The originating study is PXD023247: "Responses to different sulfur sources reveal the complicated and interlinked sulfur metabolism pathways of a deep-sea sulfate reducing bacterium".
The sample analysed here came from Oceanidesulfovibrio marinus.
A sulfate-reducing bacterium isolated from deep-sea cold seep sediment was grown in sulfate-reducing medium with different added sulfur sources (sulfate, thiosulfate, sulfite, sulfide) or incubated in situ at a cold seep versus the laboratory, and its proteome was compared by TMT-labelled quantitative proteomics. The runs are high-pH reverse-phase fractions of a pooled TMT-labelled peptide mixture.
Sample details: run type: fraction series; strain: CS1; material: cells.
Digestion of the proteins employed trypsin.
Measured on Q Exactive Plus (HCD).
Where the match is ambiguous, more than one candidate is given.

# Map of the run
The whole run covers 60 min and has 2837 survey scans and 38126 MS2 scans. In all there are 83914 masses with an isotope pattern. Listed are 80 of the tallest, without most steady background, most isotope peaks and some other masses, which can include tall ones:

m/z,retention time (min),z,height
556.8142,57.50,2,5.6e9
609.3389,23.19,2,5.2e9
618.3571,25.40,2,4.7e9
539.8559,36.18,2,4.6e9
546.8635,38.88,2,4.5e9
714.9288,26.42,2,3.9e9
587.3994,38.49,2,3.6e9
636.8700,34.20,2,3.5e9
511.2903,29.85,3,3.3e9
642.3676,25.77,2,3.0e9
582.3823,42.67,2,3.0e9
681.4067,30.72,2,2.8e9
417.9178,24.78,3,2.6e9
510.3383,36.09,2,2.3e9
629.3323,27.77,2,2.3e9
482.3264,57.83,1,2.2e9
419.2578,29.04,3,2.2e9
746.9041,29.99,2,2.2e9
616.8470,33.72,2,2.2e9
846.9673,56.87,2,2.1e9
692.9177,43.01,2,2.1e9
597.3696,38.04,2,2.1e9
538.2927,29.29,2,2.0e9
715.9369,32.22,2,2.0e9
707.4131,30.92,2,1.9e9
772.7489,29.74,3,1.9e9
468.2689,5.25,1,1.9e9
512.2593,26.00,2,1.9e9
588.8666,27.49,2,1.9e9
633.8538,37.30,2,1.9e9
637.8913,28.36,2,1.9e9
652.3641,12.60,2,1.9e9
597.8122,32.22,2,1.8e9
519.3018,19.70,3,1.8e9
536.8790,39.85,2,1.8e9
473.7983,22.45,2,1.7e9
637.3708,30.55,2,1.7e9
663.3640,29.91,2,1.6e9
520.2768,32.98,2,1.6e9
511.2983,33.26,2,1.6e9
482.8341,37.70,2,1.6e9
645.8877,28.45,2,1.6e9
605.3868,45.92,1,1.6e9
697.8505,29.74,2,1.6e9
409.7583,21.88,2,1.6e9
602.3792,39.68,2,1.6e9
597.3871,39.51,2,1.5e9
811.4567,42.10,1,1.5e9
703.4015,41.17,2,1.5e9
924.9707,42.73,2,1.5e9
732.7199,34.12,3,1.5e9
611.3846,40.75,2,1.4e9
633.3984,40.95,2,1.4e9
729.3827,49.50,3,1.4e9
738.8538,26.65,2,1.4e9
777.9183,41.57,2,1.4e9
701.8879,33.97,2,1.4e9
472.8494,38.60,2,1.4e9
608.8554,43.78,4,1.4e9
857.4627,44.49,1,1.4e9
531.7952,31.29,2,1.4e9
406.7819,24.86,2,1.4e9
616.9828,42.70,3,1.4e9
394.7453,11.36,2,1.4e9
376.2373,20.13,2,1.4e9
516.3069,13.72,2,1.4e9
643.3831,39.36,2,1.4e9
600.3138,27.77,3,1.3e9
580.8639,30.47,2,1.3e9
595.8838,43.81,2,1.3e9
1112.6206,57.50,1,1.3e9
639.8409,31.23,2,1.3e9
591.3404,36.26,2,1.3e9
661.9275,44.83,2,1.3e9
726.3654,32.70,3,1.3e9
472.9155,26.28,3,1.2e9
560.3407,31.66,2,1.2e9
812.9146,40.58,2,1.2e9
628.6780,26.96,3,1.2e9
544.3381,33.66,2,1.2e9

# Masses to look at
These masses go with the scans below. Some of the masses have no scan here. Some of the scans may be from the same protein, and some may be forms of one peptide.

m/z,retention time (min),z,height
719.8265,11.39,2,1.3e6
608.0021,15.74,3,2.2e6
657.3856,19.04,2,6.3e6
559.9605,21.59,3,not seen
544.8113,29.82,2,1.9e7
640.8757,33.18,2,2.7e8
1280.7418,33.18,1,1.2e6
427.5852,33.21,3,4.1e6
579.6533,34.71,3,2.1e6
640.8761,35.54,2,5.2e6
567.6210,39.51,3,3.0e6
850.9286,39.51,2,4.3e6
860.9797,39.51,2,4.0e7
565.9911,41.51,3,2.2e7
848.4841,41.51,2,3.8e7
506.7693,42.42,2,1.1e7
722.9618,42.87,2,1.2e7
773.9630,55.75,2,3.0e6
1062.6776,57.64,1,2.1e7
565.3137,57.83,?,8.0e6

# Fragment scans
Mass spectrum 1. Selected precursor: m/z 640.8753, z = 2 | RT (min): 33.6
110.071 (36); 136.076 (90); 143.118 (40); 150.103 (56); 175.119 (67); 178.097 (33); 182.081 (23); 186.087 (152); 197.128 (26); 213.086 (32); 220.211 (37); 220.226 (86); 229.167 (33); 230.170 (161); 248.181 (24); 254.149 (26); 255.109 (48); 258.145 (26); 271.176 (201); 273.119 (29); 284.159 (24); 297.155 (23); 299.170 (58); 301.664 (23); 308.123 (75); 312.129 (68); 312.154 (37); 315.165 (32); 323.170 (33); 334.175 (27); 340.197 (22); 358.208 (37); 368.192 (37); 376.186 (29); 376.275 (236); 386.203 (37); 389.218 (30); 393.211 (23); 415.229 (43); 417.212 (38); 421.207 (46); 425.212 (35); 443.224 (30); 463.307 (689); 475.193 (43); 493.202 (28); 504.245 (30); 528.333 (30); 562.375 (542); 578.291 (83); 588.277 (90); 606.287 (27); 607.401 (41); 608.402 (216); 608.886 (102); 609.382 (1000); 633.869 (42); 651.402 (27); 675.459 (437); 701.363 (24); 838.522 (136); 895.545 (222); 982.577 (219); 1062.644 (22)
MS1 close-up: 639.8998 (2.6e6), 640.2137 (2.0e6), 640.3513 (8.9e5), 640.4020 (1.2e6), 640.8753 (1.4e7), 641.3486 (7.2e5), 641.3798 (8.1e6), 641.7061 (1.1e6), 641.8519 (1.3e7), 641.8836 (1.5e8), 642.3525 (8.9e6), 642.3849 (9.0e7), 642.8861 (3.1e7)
Sequence: AGGLSGYLVSK[TMT6plex] 0.99
Protein: Glycine betaine/L-proline ABC transporter substrate-binding protein ProX (proX, A0A6P1ZF96)
Annotation: 136.08 [immonium Y] | 186.09 [b3] | 230.17 [tag ion] | 258.15 [GLS internal] | 271.18 [a4] | 299.17 [b4] | 308.12 [SGY internal] | 315.17 [GGLS internal] | 334.18 [GYL internal] | 358.21 [a5] | 368.19 [b5-H2O] | 376.28 [y1] | 386.20 [b5] | 415.23 [a6] | 421.21 [LSGY internal] | 425.21 [b6-H2O] | 443.22 [b6] | 463.31 [y2] | 562.38 [y3] | 578.29 [a7] | 588.28 [b7-H2O] | 606.29 [b7] | 675.46 [y4] | 701.36 [b8-H2O] | 838.52 [y5] | 895.55 [y6] | 982.58 [y7]

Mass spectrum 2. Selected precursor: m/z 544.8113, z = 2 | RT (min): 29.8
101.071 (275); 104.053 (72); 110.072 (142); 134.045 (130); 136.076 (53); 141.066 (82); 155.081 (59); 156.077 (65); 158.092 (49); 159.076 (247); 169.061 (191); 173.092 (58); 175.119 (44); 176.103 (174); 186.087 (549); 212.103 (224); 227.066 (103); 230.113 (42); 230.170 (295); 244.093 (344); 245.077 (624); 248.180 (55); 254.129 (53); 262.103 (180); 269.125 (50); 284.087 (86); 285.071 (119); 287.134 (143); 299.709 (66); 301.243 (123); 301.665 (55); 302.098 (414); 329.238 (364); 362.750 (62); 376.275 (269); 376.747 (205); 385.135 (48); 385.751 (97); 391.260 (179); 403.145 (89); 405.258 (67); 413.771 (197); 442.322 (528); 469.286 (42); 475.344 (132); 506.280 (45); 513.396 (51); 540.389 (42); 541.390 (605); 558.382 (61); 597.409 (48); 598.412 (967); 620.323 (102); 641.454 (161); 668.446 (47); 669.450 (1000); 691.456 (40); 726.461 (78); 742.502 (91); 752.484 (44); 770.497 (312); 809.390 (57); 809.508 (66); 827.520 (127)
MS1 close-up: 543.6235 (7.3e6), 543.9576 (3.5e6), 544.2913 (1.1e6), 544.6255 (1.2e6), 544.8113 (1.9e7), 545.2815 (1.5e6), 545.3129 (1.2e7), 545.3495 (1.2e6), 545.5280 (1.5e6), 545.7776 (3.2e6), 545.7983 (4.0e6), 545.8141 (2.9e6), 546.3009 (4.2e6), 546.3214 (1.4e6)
Sequence: [TMT6plex]-VLVGATGQD 0.99
Protein: Iron-sulfur cluster carrier protein (DQK91_17290, A0A6P1ZEL3)
Annotation: 101.07 [immonium Q] | 134.05 [y1] | 141.07 [TG-H2O internal] | 155.08 [AT-H2O internal] | 158.09 [GQ-CO internal] | 159.08 [TG internal] | 173.09 [AT internal] | 186.09 [GQ internal] | 212.10 [GAT-H2O internal] | 230.11 [GAT internal] | 230.17 [tag ion] | 244.09 [y2-H2O] | 245.08 [y2-NH3] | 262.10 [y2] | 269.13 [TGQ-H2O internal] | 287.13 [TGQ internal] | 301.24 [a1] | 302.10 [y3-NH3] | 329.24 [b1] | 403.15 [y4-NH3] | 442.32 [b2] | 513.40 [a3] | 541.39 [b3] | 598.41 [b4] | 641.45 [a5] | 669.45 [b5] | 742.50 [a6] | 752.48 [b6-H2O] | 770.50 [b6] | 809.51 [b7-H2O] | 827.52 [b7]

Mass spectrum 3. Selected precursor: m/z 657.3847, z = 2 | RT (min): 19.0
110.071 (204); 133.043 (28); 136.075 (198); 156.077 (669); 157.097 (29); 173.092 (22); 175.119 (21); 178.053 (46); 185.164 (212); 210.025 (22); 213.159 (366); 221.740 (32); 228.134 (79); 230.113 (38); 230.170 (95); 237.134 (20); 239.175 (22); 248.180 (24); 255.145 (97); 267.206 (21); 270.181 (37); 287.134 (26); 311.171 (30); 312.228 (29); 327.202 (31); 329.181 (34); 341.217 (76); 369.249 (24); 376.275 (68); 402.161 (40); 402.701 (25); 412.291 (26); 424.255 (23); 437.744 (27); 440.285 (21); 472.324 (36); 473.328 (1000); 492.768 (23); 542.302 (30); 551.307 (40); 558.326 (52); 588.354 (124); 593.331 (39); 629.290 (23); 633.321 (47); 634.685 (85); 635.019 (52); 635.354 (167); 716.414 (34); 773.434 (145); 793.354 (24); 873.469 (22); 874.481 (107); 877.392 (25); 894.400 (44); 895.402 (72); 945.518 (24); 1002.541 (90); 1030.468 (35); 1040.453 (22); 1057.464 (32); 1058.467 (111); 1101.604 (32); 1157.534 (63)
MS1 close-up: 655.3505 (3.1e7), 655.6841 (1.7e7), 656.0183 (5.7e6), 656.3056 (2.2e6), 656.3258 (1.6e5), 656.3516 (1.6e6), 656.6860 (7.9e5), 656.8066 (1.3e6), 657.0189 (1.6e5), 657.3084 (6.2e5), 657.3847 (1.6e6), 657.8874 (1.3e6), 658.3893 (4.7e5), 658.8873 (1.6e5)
Sequence: VLVGATGQDPK[TMT6plex] 0.99
Protein: Iron-sulfur cluster carrier protein (DQK91_17290, A0A6P1ZEL3)
Annotation: 157.10 [VG internal] | 173.09 [AT internal] | 185.16 [a2] | 213.16 [b2] | 228.13 [VGA internal] | 230.11 [GAT internal] | 230.17 [tag ion] | 270.18 [LVG internal] | 287.13 [TGQ internal] | 312.23 [b3] | 329.18 [VGAT internal] | 341.22 [LVGA internal] | 369.25 [b4] | 376.28 [y1] | 402.16 [TGQD internal] | 412.29 [a5] | 437.74 [y6 2+] | 440.29 [b5] | 473.33 [y2] | 492.77 [y8-H2O 2+] | 542.30 [y9-H2O 2+] | 551.31 [y9 2+] | 588.35 [y3] | 716.41 [y4] | 773.43 [y5] | 874.48 [y6] | 945.52 [y7] | 1002.54 [y8] | 1101.60 [y9]

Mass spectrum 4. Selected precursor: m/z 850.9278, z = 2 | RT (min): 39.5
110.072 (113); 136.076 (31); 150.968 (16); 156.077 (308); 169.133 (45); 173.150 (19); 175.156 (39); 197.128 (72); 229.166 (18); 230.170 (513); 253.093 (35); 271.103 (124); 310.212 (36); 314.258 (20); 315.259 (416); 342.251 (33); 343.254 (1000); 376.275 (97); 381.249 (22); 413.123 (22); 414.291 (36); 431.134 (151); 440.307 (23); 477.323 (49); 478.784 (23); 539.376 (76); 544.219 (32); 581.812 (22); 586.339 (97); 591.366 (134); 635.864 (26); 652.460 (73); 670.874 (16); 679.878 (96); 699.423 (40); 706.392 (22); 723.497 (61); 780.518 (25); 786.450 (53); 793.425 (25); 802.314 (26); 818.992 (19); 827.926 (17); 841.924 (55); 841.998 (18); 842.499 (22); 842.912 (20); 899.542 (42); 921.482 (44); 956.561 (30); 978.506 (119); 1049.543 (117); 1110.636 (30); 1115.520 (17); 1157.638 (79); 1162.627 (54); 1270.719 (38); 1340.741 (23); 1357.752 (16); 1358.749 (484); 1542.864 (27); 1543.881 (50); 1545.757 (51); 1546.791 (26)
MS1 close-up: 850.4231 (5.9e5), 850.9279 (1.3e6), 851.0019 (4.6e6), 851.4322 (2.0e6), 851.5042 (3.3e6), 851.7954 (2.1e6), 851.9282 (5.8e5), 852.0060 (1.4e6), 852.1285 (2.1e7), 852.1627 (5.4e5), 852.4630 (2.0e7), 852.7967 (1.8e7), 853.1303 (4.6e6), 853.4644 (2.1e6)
Sequence: [TMT6plex]-LAGDLSLGSNIC[Carbamidomethyl]DH 0.99
Protein: Iron-sulfur cluster carrier protein (DQK91_17290, A0A6P1ZEL3)
Annotation: 110.07 [immonium H] | 156.08 [y1] | 230.17 [tag ion] | 253.09 [y2-H2O] | 271.10 [y2] | 315.26 [a1] | 343.25 [b1] | 413.12 [y3-H2O] | 414.29 [b2] | 431.13 [y3] | 544.22 [y4] | 586.34 [b4] | 699.42 [b5] | 786.45 [b6] | 802.31 [y7] | 841.92 [precursor-H2O 2+] | 899.54 [b7] | 956.56 [b8] | 1115.52 [y10] | 1157.64 [b10] | 1270.72 [b11]

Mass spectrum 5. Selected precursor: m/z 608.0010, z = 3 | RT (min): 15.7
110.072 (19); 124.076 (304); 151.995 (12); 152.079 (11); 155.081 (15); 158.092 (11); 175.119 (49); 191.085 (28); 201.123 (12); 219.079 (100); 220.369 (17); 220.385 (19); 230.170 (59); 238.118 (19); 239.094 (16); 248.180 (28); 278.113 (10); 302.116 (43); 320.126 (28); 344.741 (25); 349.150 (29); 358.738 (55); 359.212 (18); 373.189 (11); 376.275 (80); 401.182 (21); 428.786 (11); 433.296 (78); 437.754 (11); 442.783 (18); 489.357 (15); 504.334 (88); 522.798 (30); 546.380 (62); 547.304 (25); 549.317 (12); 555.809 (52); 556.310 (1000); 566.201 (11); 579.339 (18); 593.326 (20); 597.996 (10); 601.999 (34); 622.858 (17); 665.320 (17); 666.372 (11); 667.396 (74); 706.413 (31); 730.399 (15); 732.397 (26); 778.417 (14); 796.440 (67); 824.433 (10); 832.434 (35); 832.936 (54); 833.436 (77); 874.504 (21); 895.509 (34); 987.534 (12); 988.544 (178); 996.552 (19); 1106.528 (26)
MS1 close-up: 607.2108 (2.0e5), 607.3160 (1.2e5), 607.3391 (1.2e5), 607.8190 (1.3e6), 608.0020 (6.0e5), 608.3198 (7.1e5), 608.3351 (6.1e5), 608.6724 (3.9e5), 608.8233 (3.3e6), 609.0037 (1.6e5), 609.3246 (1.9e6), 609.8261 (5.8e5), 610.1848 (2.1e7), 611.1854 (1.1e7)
Sequence: [TMT6plex]-EK[TMT6plex]PAC[Carbamidomethyl]LSSQTSR 0.90
Protein: Glycosyltransferase family 9 protein (E8L03_00770, A0ABX6NAB8)
Annotation: 158.09 [y1-NH3] | 175.12 [y1] | 230.17 [tag ion] | 358.74 [b2 2+] | 359.21 [b1] | 442.78 [b4 2+] | 522.80 [b5 2+] | 579.34 [b6 2+] | 602.00 [precursor-H2O 3+] | 622.86 [b7 2+] | 665.32 [y6] | 666.37 [b8 2+] | 730.40 [b9 2+] | 732.40 [y11 2+] | 824.43 [b11 2+] | 1106.53 [y10]

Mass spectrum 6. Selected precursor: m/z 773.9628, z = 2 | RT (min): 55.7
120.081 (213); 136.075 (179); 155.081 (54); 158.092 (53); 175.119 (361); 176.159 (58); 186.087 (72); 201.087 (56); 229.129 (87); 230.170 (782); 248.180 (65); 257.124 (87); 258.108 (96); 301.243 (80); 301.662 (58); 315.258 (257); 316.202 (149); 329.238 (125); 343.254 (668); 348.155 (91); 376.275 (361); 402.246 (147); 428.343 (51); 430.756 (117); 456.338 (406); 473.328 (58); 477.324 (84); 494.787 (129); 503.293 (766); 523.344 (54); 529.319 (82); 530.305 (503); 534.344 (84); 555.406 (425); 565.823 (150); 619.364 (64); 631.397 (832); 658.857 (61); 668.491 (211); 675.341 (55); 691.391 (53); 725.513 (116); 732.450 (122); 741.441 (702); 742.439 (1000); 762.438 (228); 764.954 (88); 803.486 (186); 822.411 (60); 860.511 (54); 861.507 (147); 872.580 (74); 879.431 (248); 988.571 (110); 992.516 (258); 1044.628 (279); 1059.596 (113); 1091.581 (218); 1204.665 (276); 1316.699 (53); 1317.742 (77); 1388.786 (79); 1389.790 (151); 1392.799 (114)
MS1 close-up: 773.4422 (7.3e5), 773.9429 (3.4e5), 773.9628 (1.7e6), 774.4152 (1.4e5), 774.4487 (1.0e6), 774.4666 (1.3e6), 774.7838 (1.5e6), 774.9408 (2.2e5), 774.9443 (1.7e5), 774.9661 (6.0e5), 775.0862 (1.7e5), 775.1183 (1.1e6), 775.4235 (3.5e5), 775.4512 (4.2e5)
Sequence: [TMT6plex]-LLVLGFGDGSLAR 0.99
Protein: Glycosyl transferase family 2 (E8L03_09585, A0ABX6NGJ7)
Annotation: 120.08 [immonium F] | 158.09 [y1-NH3] | 175.12 [y1] | 229.13 [y2-NH3] | 230.17 [tag ion] | 315.26 [a1] | 343.25 [b1] | 428.34 [a2] | 456.34 [b2] | 503.29 [y5] | 555.41 [b3] | 668.49 [b4] | 675.34 [y7] | 725.51 [b5] | 764.95 [precursor-H2O 2+] | 822.41 [y8] | 872.58 [b6] | 879.43 [y9] | 992.52 [y10] | 1044.63 [b8] | 1091.58 [y11] | 1204.67 [y12]

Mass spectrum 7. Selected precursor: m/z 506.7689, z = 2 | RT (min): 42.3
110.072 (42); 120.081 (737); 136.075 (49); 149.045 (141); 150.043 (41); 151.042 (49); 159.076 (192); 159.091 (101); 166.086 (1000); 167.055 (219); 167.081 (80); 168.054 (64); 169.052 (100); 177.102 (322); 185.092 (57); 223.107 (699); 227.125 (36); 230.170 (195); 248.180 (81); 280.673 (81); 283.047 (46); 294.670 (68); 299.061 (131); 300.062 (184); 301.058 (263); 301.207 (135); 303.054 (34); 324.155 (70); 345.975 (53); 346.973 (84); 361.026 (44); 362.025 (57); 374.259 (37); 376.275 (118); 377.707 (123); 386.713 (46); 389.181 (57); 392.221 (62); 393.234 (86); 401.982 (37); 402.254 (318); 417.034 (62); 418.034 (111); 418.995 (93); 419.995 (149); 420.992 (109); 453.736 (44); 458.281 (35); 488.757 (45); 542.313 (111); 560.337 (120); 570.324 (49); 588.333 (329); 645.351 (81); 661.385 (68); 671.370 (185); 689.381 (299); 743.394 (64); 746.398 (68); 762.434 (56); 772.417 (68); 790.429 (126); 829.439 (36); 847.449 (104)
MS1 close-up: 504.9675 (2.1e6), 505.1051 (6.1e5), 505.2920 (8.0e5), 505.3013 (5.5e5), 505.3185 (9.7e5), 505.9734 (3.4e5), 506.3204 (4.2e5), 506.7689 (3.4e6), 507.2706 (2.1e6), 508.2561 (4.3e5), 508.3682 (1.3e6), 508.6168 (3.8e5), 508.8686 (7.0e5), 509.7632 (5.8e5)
Sequence: [TMT6plex]-ATWTTGF 0.99
Protein: Glycine betaine/L-proline ABC transporter substrate-binding protein ProX (proX, A0A6P1ZF96)
Annotation: 120.08 [immonium F] | 159.08 [TG internal] | 159.09 [immonium W] | 166.09 [y1] | 223.11 [y2] | 230.17 [tag ion] | 301.21 [b1] | 324.16 [y3] | 374.26 [a2] | 389.18 [TWT internal] | 402.25 [b2] | 560.34 [a3] | 570.32 [b3-H2O] | 588.33 [b3] | 661.39 [a4] | 671.37 [b4-H2O] | 689.38 [b4] | 762.43 [a5] | 772.42 [b5-H2O] | 790.43 [b5] | 829.44 [b6-H2O] | 847.45 [b6]

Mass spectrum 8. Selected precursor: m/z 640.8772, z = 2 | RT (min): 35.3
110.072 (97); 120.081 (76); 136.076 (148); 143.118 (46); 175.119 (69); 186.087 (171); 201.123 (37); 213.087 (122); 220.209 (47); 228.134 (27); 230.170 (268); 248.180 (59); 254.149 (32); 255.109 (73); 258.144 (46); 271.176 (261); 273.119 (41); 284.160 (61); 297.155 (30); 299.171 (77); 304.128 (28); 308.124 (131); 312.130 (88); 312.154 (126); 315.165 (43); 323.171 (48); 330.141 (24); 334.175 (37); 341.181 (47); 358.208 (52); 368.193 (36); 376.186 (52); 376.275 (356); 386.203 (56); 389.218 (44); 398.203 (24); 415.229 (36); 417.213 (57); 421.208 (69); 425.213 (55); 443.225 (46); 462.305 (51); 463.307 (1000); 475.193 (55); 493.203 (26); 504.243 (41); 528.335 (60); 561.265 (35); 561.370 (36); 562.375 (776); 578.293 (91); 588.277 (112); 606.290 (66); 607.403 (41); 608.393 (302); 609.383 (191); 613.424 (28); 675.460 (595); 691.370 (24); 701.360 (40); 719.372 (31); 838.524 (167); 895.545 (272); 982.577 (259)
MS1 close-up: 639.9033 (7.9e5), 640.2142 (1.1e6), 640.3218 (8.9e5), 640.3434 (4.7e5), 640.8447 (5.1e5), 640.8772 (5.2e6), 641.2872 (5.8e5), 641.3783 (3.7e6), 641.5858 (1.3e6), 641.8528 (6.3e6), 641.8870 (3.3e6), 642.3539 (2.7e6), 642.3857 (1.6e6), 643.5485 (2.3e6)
The same precursor as scan 1, but 2 min later. The peaks in common include scan 1's b7, y1, y2, y3, y4, y5, y6 and y7.
Sequence: AGGLSGYLVSK[TMT6plex] 0.99
Protein: Glycine betaine/L-proline ABC transporter substrate-binding protein ProX (proX, A0A6P1ZF96)
Annotation: 136.08 [immonium Y] | 186.09 [b3] | 201.12 [LS internal] | 228.13 [GGL internal] | 230.17 [tag ion] | 258.14 [GLS internal] | 271.18 [a4] | 299.17 [b4] | 308.12 [SGY internal] | 315.17 [GGLS internal] | 334.18 [GYL internal] | 358.21 [a5] | 368.19 [b5-H2O] | 376.28 [y1] | 386.20 [b5] | 415.23 [a6] | 421.21 [LSGY internal] | 425.21 [b6-H2O] | 443.23 [b6] | 463.31 [y2] | 562.38 [y3] | 578.29 [a7] | 588.28 [b7-H2O] | 606.29 [b7] | 675.46 [y4] | 701.36 [b8-H2O] | 719.37 [b8] | 838.52 [y5] | 895.55 [y6] | 982.58 [y7]

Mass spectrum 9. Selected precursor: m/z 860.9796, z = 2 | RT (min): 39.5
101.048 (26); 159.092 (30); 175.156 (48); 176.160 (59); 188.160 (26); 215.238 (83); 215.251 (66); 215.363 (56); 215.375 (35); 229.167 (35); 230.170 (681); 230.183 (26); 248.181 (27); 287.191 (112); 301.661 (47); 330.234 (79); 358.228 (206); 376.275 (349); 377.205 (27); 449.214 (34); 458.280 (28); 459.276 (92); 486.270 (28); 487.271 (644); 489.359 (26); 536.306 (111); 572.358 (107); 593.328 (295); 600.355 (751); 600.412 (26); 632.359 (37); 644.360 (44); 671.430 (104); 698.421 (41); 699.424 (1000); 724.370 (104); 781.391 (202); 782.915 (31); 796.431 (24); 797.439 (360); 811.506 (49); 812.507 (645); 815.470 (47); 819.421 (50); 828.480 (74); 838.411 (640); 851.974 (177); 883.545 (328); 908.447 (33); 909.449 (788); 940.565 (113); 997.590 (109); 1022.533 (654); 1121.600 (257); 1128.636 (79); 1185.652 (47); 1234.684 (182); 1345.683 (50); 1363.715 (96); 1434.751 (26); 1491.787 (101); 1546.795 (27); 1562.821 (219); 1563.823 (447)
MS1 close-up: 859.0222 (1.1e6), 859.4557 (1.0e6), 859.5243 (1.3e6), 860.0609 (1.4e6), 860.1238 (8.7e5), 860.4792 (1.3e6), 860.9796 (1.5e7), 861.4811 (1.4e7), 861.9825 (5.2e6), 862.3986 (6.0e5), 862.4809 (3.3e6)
Sequence: [TMT6plex]-GAELVIAGGMGC[Carbamidomethyl]K[TMT6plex] 0.99
Protein: Iron-sulfur cluster carrier protein (DQK91_17290, A0A6P1ZEL3)
Annotation: 230.17 [tag ion] | 287.19 [b1] | 330.23 [a2] | 358.23 [b2] | 376.28 [y1] | 459.28 [a3] | 487.27 [b3] | 536.31 [y2] | 572.36 [a4] | 593.33 [y3] | 600.36 [b4] | 671.43 [a5] | 699.42 [b5] | 724.37 [y4] | 781.39 [y5] | 812.51 [b6] | 838.41 [y6] | 851.97 [precursor-H2O 2+] | 883.55 [b7] | 909.45 [y7] | 940.57 [b8] | 997.59 [b9] | 1022.53 [y8] | 1121.60 [y9] | 1128.64 [b10] | 1185.65 [b11] | 1234.68 [y10] | 1345.68 [b12] | 1363.72 [y11] | 1434.75 [y12]

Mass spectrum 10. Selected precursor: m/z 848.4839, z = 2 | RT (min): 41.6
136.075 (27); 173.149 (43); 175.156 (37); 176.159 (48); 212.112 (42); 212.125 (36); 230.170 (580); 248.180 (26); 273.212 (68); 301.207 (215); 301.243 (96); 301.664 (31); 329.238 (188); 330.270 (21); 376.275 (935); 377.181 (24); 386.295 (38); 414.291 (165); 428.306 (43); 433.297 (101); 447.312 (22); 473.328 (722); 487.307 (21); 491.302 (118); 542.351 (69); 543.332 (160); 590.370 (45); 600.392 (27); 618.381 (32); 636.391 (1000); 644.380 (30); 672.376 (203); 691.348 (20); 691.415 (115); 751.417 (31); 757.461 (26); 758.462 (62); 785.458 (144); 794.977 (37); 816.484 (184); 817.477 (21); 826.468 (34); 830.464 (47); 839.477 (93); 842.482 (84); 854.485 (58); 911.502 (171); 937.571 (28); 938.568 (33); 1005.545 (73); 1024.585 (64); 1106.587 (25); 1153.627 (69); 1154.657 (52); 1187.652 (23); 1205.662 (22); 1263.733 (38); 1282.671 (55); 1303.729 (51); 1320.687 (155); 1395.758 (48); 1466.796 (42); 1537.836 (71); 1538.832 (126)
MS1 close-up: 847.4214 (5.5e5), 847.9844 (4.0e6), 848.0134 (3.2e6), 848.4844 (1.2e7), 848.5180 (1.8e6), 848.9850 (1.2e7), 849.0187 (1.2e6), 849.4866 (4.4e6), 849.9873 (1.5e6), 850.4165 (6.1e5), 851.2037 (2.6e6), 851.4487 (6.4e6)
Sequence: [TMT6plex]-ALEELGYTVDK[TMT6plex] 0.99
Protein: Glycine betaine/L-proline ABC transporter substrate-binding protein ProX (proX, A0A6P1ZF96)
Annotation: 136.08 [immonium Y] | 230.17 [tag ion] | 273.21 [a1] | 301.21 [b1] | 376.28 [y1] | 386.30 [a2] | 414.29 [b2] | 491.30 [y2] | 543.33 [b3] | 590.37 [y3] | 644.38 [a4] | 672.38 [b4] | 691.42 [y4] | 757.46 [a5] | 785.46 [b5] | 839.48 [precursor-H2O 2+] | 842.48 [b6] | 854.49 [y5] | 911.50 [y6] | 1005.55 [b7] | 1024.59 [y7] | 1106.59 [b8] | 1153.63 [y8] | 1187.65 [b9-H2O] | 1205.66 [b9] | 1282.67 [y9] | 1320.69 [b10] | 1395.76 [y10]

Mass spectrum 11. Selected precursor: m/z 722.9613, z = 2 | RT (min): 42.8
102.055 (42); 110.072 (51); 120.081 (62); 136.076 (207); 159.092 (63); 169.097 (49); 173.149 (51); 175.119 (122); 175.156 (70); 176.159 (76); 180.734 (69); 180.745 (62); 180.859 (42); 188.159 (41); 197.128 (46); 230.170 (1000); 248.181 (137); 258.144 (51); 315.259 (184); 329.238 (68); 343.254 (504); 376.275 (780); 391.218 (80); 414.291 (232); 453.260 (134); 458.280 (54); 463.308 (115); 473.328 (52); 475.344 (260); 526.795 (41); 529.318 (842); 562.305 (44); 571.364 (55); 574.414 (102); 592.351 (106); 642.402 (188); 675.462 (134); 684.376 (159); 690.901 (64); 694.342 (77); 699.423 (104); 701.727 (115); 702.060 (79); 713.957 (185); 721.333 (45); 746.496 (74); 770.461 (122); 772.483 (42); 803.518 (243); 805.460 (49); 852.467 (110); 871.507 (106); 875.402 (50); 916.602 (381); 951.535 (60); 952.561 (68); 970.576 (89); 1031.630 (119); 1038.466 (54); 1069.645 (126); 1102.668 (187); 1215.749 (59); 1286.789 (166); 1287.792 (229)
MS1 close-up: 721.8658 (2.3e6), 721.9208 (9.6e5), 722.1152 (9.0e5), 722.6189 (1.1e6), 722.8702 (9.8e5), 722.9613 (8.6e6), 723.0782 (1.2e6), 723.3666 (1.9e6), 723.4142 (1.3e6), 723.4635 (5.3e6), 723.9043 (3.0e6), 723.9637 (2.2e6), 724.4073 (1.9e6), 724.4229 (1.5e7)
Sequence: [TMT6plex]-LADLGATVVK[TMT6plex] 0.99
Protein: CoA transferase (DQK91_08025, A0A6P1ZKA2)
Annotation: 230.17 [tag ion] | 315.26 [a1] | 343.25 [b1] | 376.28 [y1] | 414.29 [b2] | 475.34 [y2] | 529.32 [b3] | 574.41 [y3] | 642.40 [b4] | 675.46 [y4] | 699.42 [b5] | 713.96 [precursor-H2O 2+] | 746.50 [y5] | 770.46 [b6] | 803.52 [y6] | 871.51 [b7] | 916.60 [y7] | 952.56 [b8-H2O] | 970.58 [b8] | 1031.63 [y8] | 1069.65 [b9] | 1102.67 [y9]

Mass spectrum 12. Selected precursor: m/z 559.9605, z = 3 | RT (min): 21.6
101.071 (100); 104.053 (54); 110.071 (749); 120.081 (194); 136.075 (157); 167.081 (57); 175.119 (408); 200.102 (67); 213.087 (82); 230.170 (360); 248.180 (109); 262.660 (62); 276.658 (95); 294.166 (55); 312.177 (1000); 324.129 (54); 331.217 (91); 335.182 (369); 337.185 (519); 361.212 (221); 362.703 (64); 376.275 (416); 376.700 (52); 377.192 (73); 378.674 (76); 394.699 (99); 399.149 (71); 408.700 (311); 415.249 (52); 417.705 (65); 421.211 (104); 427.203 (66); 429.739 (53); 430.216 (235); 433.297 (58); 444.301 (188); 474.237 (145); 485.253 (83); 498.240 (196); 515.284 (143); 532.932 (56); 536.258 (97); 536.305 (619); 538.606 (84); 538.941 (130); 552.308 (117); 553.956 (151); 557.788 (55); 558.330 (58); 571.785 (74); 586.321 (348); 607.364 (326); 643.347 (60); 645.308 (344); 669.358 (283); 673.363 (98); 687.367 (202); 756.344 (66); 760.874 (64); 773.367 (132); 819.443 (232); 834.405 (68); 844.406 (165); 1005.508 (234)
Sequence: [TMT6plex]-TLYPDADHC[Carbamidomethyl]K[TMT6plex] 0.99
Protein: Glycosyl transferase family 2 (E8L03_09585, A0ABX6NGJ7)
Annotation: 110.07 [immonium H] | 136.08 [immonium Y] | 230.17 [tag ion] | 324.13 [ADH internal] | 331.22 [b1] | 337.19 [y3 2+] | 376.28 [y1] | 394.70 [y4 2+] | 399.15 [PDAD internal] | 421.21 [y5-H2O 2+] | 430.22 [y5 2+] | 444.30 [b2] | 536.26 [y7 2+] | 536.31 [y2] | 553.96 [precursor-H2O 3+] | 571.79 [b8 2+] | 607.36 [b3] | 673.36 [y3] | 819.44 [b5] | 1005.51 [b7]
Likely interfering peptide: [TMT6plex]-MPGATM[Oxidation]AQFADHR/3 at m/z 559.94, with 175.12 [y1] | 312.18 [y2] | 427.20 [y3] | 498.24 [y4] | 515.28 [b3] | 586.32 [b4] | 645.31 [y5] | 687.37 [b5] | 773.37 [y6] | 834.41 [b6] | 844.41 [y7]

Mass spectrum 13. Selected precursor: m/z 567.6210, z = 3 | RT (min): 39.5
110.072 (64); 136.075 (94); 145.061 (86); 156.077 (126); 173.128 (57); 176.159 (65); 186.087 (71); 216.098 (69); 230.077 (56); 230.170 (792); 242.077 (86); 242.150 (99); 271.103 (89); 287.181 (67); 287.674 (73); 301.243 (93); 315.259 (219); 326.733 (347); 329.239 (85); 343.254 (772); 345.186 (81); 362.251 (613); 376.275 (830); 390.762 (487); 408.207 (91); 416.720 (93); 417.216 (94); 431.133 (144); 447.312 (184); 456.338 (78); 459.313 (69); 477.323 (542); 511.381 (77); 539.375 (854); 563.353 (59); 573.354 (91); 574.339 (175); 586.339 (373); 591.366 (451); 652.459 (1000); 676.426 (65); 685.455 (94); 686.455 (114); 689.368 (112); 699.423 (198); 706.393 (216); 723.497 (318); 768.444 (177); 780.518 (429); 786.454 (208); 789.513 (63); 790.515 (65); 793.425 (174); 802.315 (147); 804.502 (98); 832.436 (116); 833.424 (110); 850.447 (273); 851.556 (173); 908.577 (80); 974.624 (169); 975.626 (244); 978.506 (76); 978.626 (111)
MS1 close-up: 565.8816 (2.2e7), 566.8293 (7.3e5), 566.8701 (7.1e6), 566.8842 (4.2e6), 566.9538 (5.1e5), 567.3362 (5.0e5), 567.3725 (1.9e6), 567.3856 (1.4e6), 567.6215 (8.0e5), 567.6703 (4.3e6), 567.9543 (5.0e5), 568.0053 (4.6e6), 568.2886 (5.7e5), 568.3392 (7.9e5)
The same neutral mass as scan 4, in a different charge state and at about the same time. The peaks in common include scan 4's b1, b4, b5, b6, y1, y2, y3 and y7.
Sequence: [TMT6plex]-LAGDLSLGSNIC[Carbamidomethyl]DH 0.99
Protein: Iron-sulfur cluster carrier protein (DQK91_17290, A0A6P1ZEL3)
Annotation: 110.07 [immonium H] | 156.08 [y1] | 230.17 [tag ion] | 271.10 [y2] | 315.26 [a1] | 343.25 [b1] | 431.13 [y3] | 586.34 [b4] | 699.42 [b5] | 768.44 [b6-H2O] | 786.45 [b6] | 802.32 [y7]

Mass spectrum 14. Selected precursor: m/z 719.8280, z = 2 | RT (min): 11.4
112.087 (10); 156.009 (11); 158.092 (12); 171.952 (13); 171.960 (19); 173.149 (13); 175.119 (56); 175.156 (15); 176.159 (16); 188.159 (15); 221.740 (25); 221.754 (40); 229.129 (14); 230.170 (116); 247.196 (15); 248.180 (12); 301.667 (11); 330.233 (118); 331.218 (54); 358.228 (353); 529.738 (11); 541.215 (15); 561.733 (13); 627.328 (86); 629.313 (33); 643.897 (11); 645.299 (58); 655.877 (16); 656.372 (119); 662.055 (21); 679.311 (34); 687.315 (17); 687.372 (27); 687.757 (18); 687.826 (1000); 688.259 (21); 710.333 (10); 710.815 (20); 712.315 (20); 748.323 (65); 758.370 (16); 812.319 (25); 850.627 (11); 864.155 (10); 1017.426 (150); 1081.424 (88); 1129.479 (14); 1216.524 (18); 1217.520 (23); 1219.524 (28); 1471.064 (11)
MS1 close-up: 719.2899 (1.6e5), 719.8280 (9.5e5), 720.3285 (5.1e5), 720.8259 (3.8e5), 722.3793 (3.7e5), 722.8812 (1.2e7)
Sequence: [TMT6plex]-QPGDMC[Carbamidomethyl]M[Oxidation]GAAR 0.85
Protein: DUF4392 domain-containing protein (DQK91_14720, A0A6P1ZDL1)
Annotation: 112.09 [immonium R-NH3] | 158.09 [y1-NH3] | 175.12 [y1] | 229.13 [y2-NH3] | 230.17 [tag ion] | 330.23 [a1] | 358.23 [b1] | 541.22 [y10 2+] | 627.33 [b4] | 687.83 [precursor-CH4SO 2+] | 710.82 [precursor-H2O 2+] | 748.32 [y7-CH4SO] | 758.37 [b5] | 812.32 [y7] | 1017.43 [y10-CH4SO] | 1081.42 [y10]

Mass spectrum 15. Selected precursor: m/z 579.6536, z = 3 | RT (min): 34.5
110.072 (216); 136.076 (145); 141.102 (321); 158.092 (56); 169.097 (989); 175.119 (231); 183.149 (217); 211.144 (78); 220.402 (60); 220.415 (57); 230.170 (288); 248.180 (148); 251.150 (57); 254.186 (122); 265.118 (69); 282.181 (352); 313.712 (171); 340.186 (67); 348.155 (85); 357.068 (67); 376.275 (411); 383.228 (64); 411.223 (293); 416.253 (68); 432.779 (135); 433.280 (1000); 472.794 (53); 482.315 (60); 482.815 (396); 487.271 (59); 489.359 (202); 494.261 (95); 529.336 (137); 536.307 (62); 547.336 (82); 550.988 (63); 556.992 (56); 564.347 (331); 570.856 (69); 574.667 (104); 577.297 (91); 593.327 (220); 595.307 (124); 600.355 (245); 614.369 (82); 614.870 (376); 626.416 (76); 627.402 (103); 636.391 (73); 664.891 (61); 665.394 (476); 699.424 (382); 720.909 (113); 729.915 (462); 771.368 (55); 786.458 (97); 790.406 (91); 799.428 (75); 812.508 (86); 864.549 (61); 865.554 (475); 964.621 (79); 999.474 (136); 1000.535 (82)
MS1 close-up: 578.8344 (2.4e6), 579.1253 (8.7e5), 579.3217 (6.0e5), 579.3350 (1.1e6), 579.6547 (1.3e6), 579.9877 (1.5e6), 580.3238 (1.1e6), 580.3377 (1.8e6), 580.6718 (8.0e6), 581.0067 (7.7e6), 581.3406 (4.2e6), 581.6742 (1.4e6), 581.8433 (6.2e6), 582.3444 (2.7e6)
Relative to scan 9, the neutral mass is about 15.99 Da heavier. Shared peaks include that scan's b3, b4, b5, b6, y1, y2 and y3.
Sequence: [TMT6plex]-GAELVIAGGM[Oxidation]GC[Carbamidomethyl]K[TMT6plex] 0.90
Protein: Iron-sulfur cluster carrier protein (DQK91_17290, A0A6P1ZEL3)
Annotation: 230.17 [tag ion] | 376.28 [y1] | 487.27 [b3] | 536.31 [y2] | 593.33 [y3] | 600.36 [b4] | 699.42 [b5] | 790.41 [y6-CH4SO] | 812.51 [b6]

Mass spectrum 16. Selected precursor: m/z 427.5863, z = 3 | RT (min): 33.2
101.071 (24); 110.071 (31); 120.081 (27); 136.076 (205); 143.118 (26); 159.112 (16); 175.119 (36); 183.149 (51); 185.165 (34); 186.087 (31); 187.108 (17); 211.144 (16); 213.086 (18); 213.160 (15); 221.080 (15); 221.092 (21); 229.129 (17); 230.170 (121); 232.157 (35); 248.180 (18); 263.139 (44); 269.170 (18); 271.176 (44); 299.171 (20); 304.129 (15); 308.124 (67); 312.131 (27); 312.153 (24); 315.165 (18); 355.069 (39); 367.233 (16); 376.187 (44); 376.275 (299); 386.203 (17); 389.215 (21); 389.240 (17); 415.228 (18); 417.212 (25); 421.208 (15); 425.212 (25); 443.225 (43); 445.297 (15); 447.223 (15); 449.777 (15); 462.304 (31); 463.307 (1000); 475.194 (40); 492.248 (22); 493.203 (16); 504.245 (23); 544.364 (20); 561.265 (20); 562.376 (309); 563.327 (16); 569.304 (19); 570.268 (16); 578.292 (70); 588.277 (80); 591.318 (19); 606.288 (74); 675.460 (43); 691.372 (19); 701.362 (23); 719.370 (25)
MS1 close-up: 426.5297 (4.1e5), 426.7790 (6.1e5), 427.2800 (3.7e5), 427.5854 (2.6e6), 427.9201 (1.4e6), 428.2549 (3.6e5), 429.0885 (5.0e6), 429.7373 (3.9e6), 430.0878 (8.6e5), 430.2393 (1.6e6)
The same neutral mass as scan 1, at another charge and at about the same time. Recurring here: scan 1's b4, b5, b6, b7, y1, y2, y3 and y4.
Sequence: AGGLSGYLVSK[TMT6plex] 0.99
Protein: Glycine betaine/L-proline ABC transporter substrate-binding protein ProX (proX, A0A6P1ZF96)
Annotation: 101.07 [a2] | 136.08 [immonium Y] | 159.11 [VS-CO internal] | 185.17 [LV-CO internal] | 186.09 [b3] | 187.11 [VS internal] | 213.16 [LV internal] | 221.09 [GY internal] | 230.17 [tag ion] | 232.16 [y2 2+] | 271.18 [a4] | 299.17 [b4] | 308.12 [SGY internal] | 315.17 [GGLS internal] | 376.28 [y1] | 386.20 [b5] | 415.23 [a6] | 421.21 [LSGY internal] | 425.21 [b6-H2O] | 443.23 [b6] | 445.30 [y2-H2O] | 463.31 [y2] | 544.36 [y3-H2O] | 562.38 [y3] | 578.29 [a7] | 588.28 [b7-H2O] | 606.29 [b7] | 675.46 [y4] | 691.37 [a8] | 701.36 [b8-H2O] | 719.37 [b8]

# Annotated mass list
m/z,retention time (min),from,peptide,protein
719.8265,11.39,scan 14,[TMT6plex]-QPGDMC[Carbamidomethyl]M[Oxidation]GAAR,DUF4392 domain-containing protein (A0A6P1ZDL1)
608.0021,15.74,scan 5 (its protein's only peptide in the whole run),[TMT6plex]-EK[TMT6plex]PAC[Carbamidomethyl]LSSQTSR,Glycosyltransferase family 9 protein (A0ABX6NAB8) (rests on one peptide)
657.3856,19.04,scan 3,VLVGATGQDPK[TMT6plex],Iron-sulfur cluster carrier protein (A0A6P1ZEL3)
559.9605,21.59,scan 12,[TMT6plex]-TLYPDADHC[Carbamidomethyl]K[TMT6plex],Glycosyl transferase family 2 (A0ABX6NGJ7)
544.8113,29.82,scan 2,[TMT6plex]-VLVGATGQD,Iron-sulfur cluster carrier protein (A0A6P1ZEL3)
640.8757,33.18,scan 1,AGGLSGYLVSK[TMT6plex],proX
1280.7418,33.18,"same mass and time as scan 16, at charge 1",AGGLSGYLVSK[TMT6plex],proX
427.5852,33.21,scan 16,AGGLSGYLVSK[TMT6plex],proX
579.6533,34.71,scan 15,[TMT6plex]-GAELVIAGGM[Oxidation]GC[Carbamidomethyl]K[TMT6plex],Iron-sulfur cluster carrier protein (A0A6P1ZEL3)
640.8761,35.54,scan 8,AGGLSGYLVSK[TMT6plex],proX
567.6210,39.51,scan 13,[TMT6plex]-LAGDLSLGSNIC[Carbamidomethyl]DH,Iron-sulfur cluster carrier protein (A0A6P1ZEL3)
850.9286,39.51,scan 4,[TMT6plex]-LAGDLSLGSNIC[Carbamidomethyl]DH,Iron-sulfur cluster carrier protein (A0A6P1ZEL3)
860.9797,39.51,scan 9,[TMT6plex]-GAELVIAGGMGC[Carbamidomethyl]K[TMT6plex],Iron-sulfur cluster carrier protein (A0A6P1ZEL3)
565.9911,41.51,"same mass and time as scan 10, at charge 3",[TMT6plex]-ALEELGYTVDK[TMT6plex],proX
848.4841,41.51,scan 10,[TMT6plex]-ALEELGYTVDK[TMT6plex],proX
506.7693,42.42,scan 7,[TMT6plex]-ATWTTGF,proX
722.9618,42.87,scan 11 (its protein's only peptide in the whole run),[TMT6plex]-LADLGATVVK[TMT6plex],CoA transferase (A0A6P1ZKA2) (rests on one peptide)
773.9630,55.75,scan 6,[TMT6plex]-LLVLGFGDGSLAR,Glycosyl transferase family 2 (A0ABX6NGJ7)
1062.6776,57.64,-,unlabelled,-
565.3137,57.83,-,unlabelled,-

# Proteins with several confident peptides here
- Scans 1, 7, 8, 10 and 16: 3 peptides of Glycine betaine/L-proline ABC transporter substrate-binding protein ProX (proX, A0A6P1ZF96). These scans cover residues 39-45, 54-64 and 114-124 of its 343 residues.
- Scans 2, 3, 4, 9, 13 and 15: 4 peptides of Iron-sulfur cluster carrier protein (DQK91_17290, A0A6P1ZEL3). These scans cover residues 358-370, 382-392 and 399-412 of its 412 residues.
- Scans 6 and 12: 2 peptides of Glycosyl transferase family 2 (E8L03_09585, A0ABX6NGJ7). These scans cover residues 12-24 and 253-262 of its 369 residues.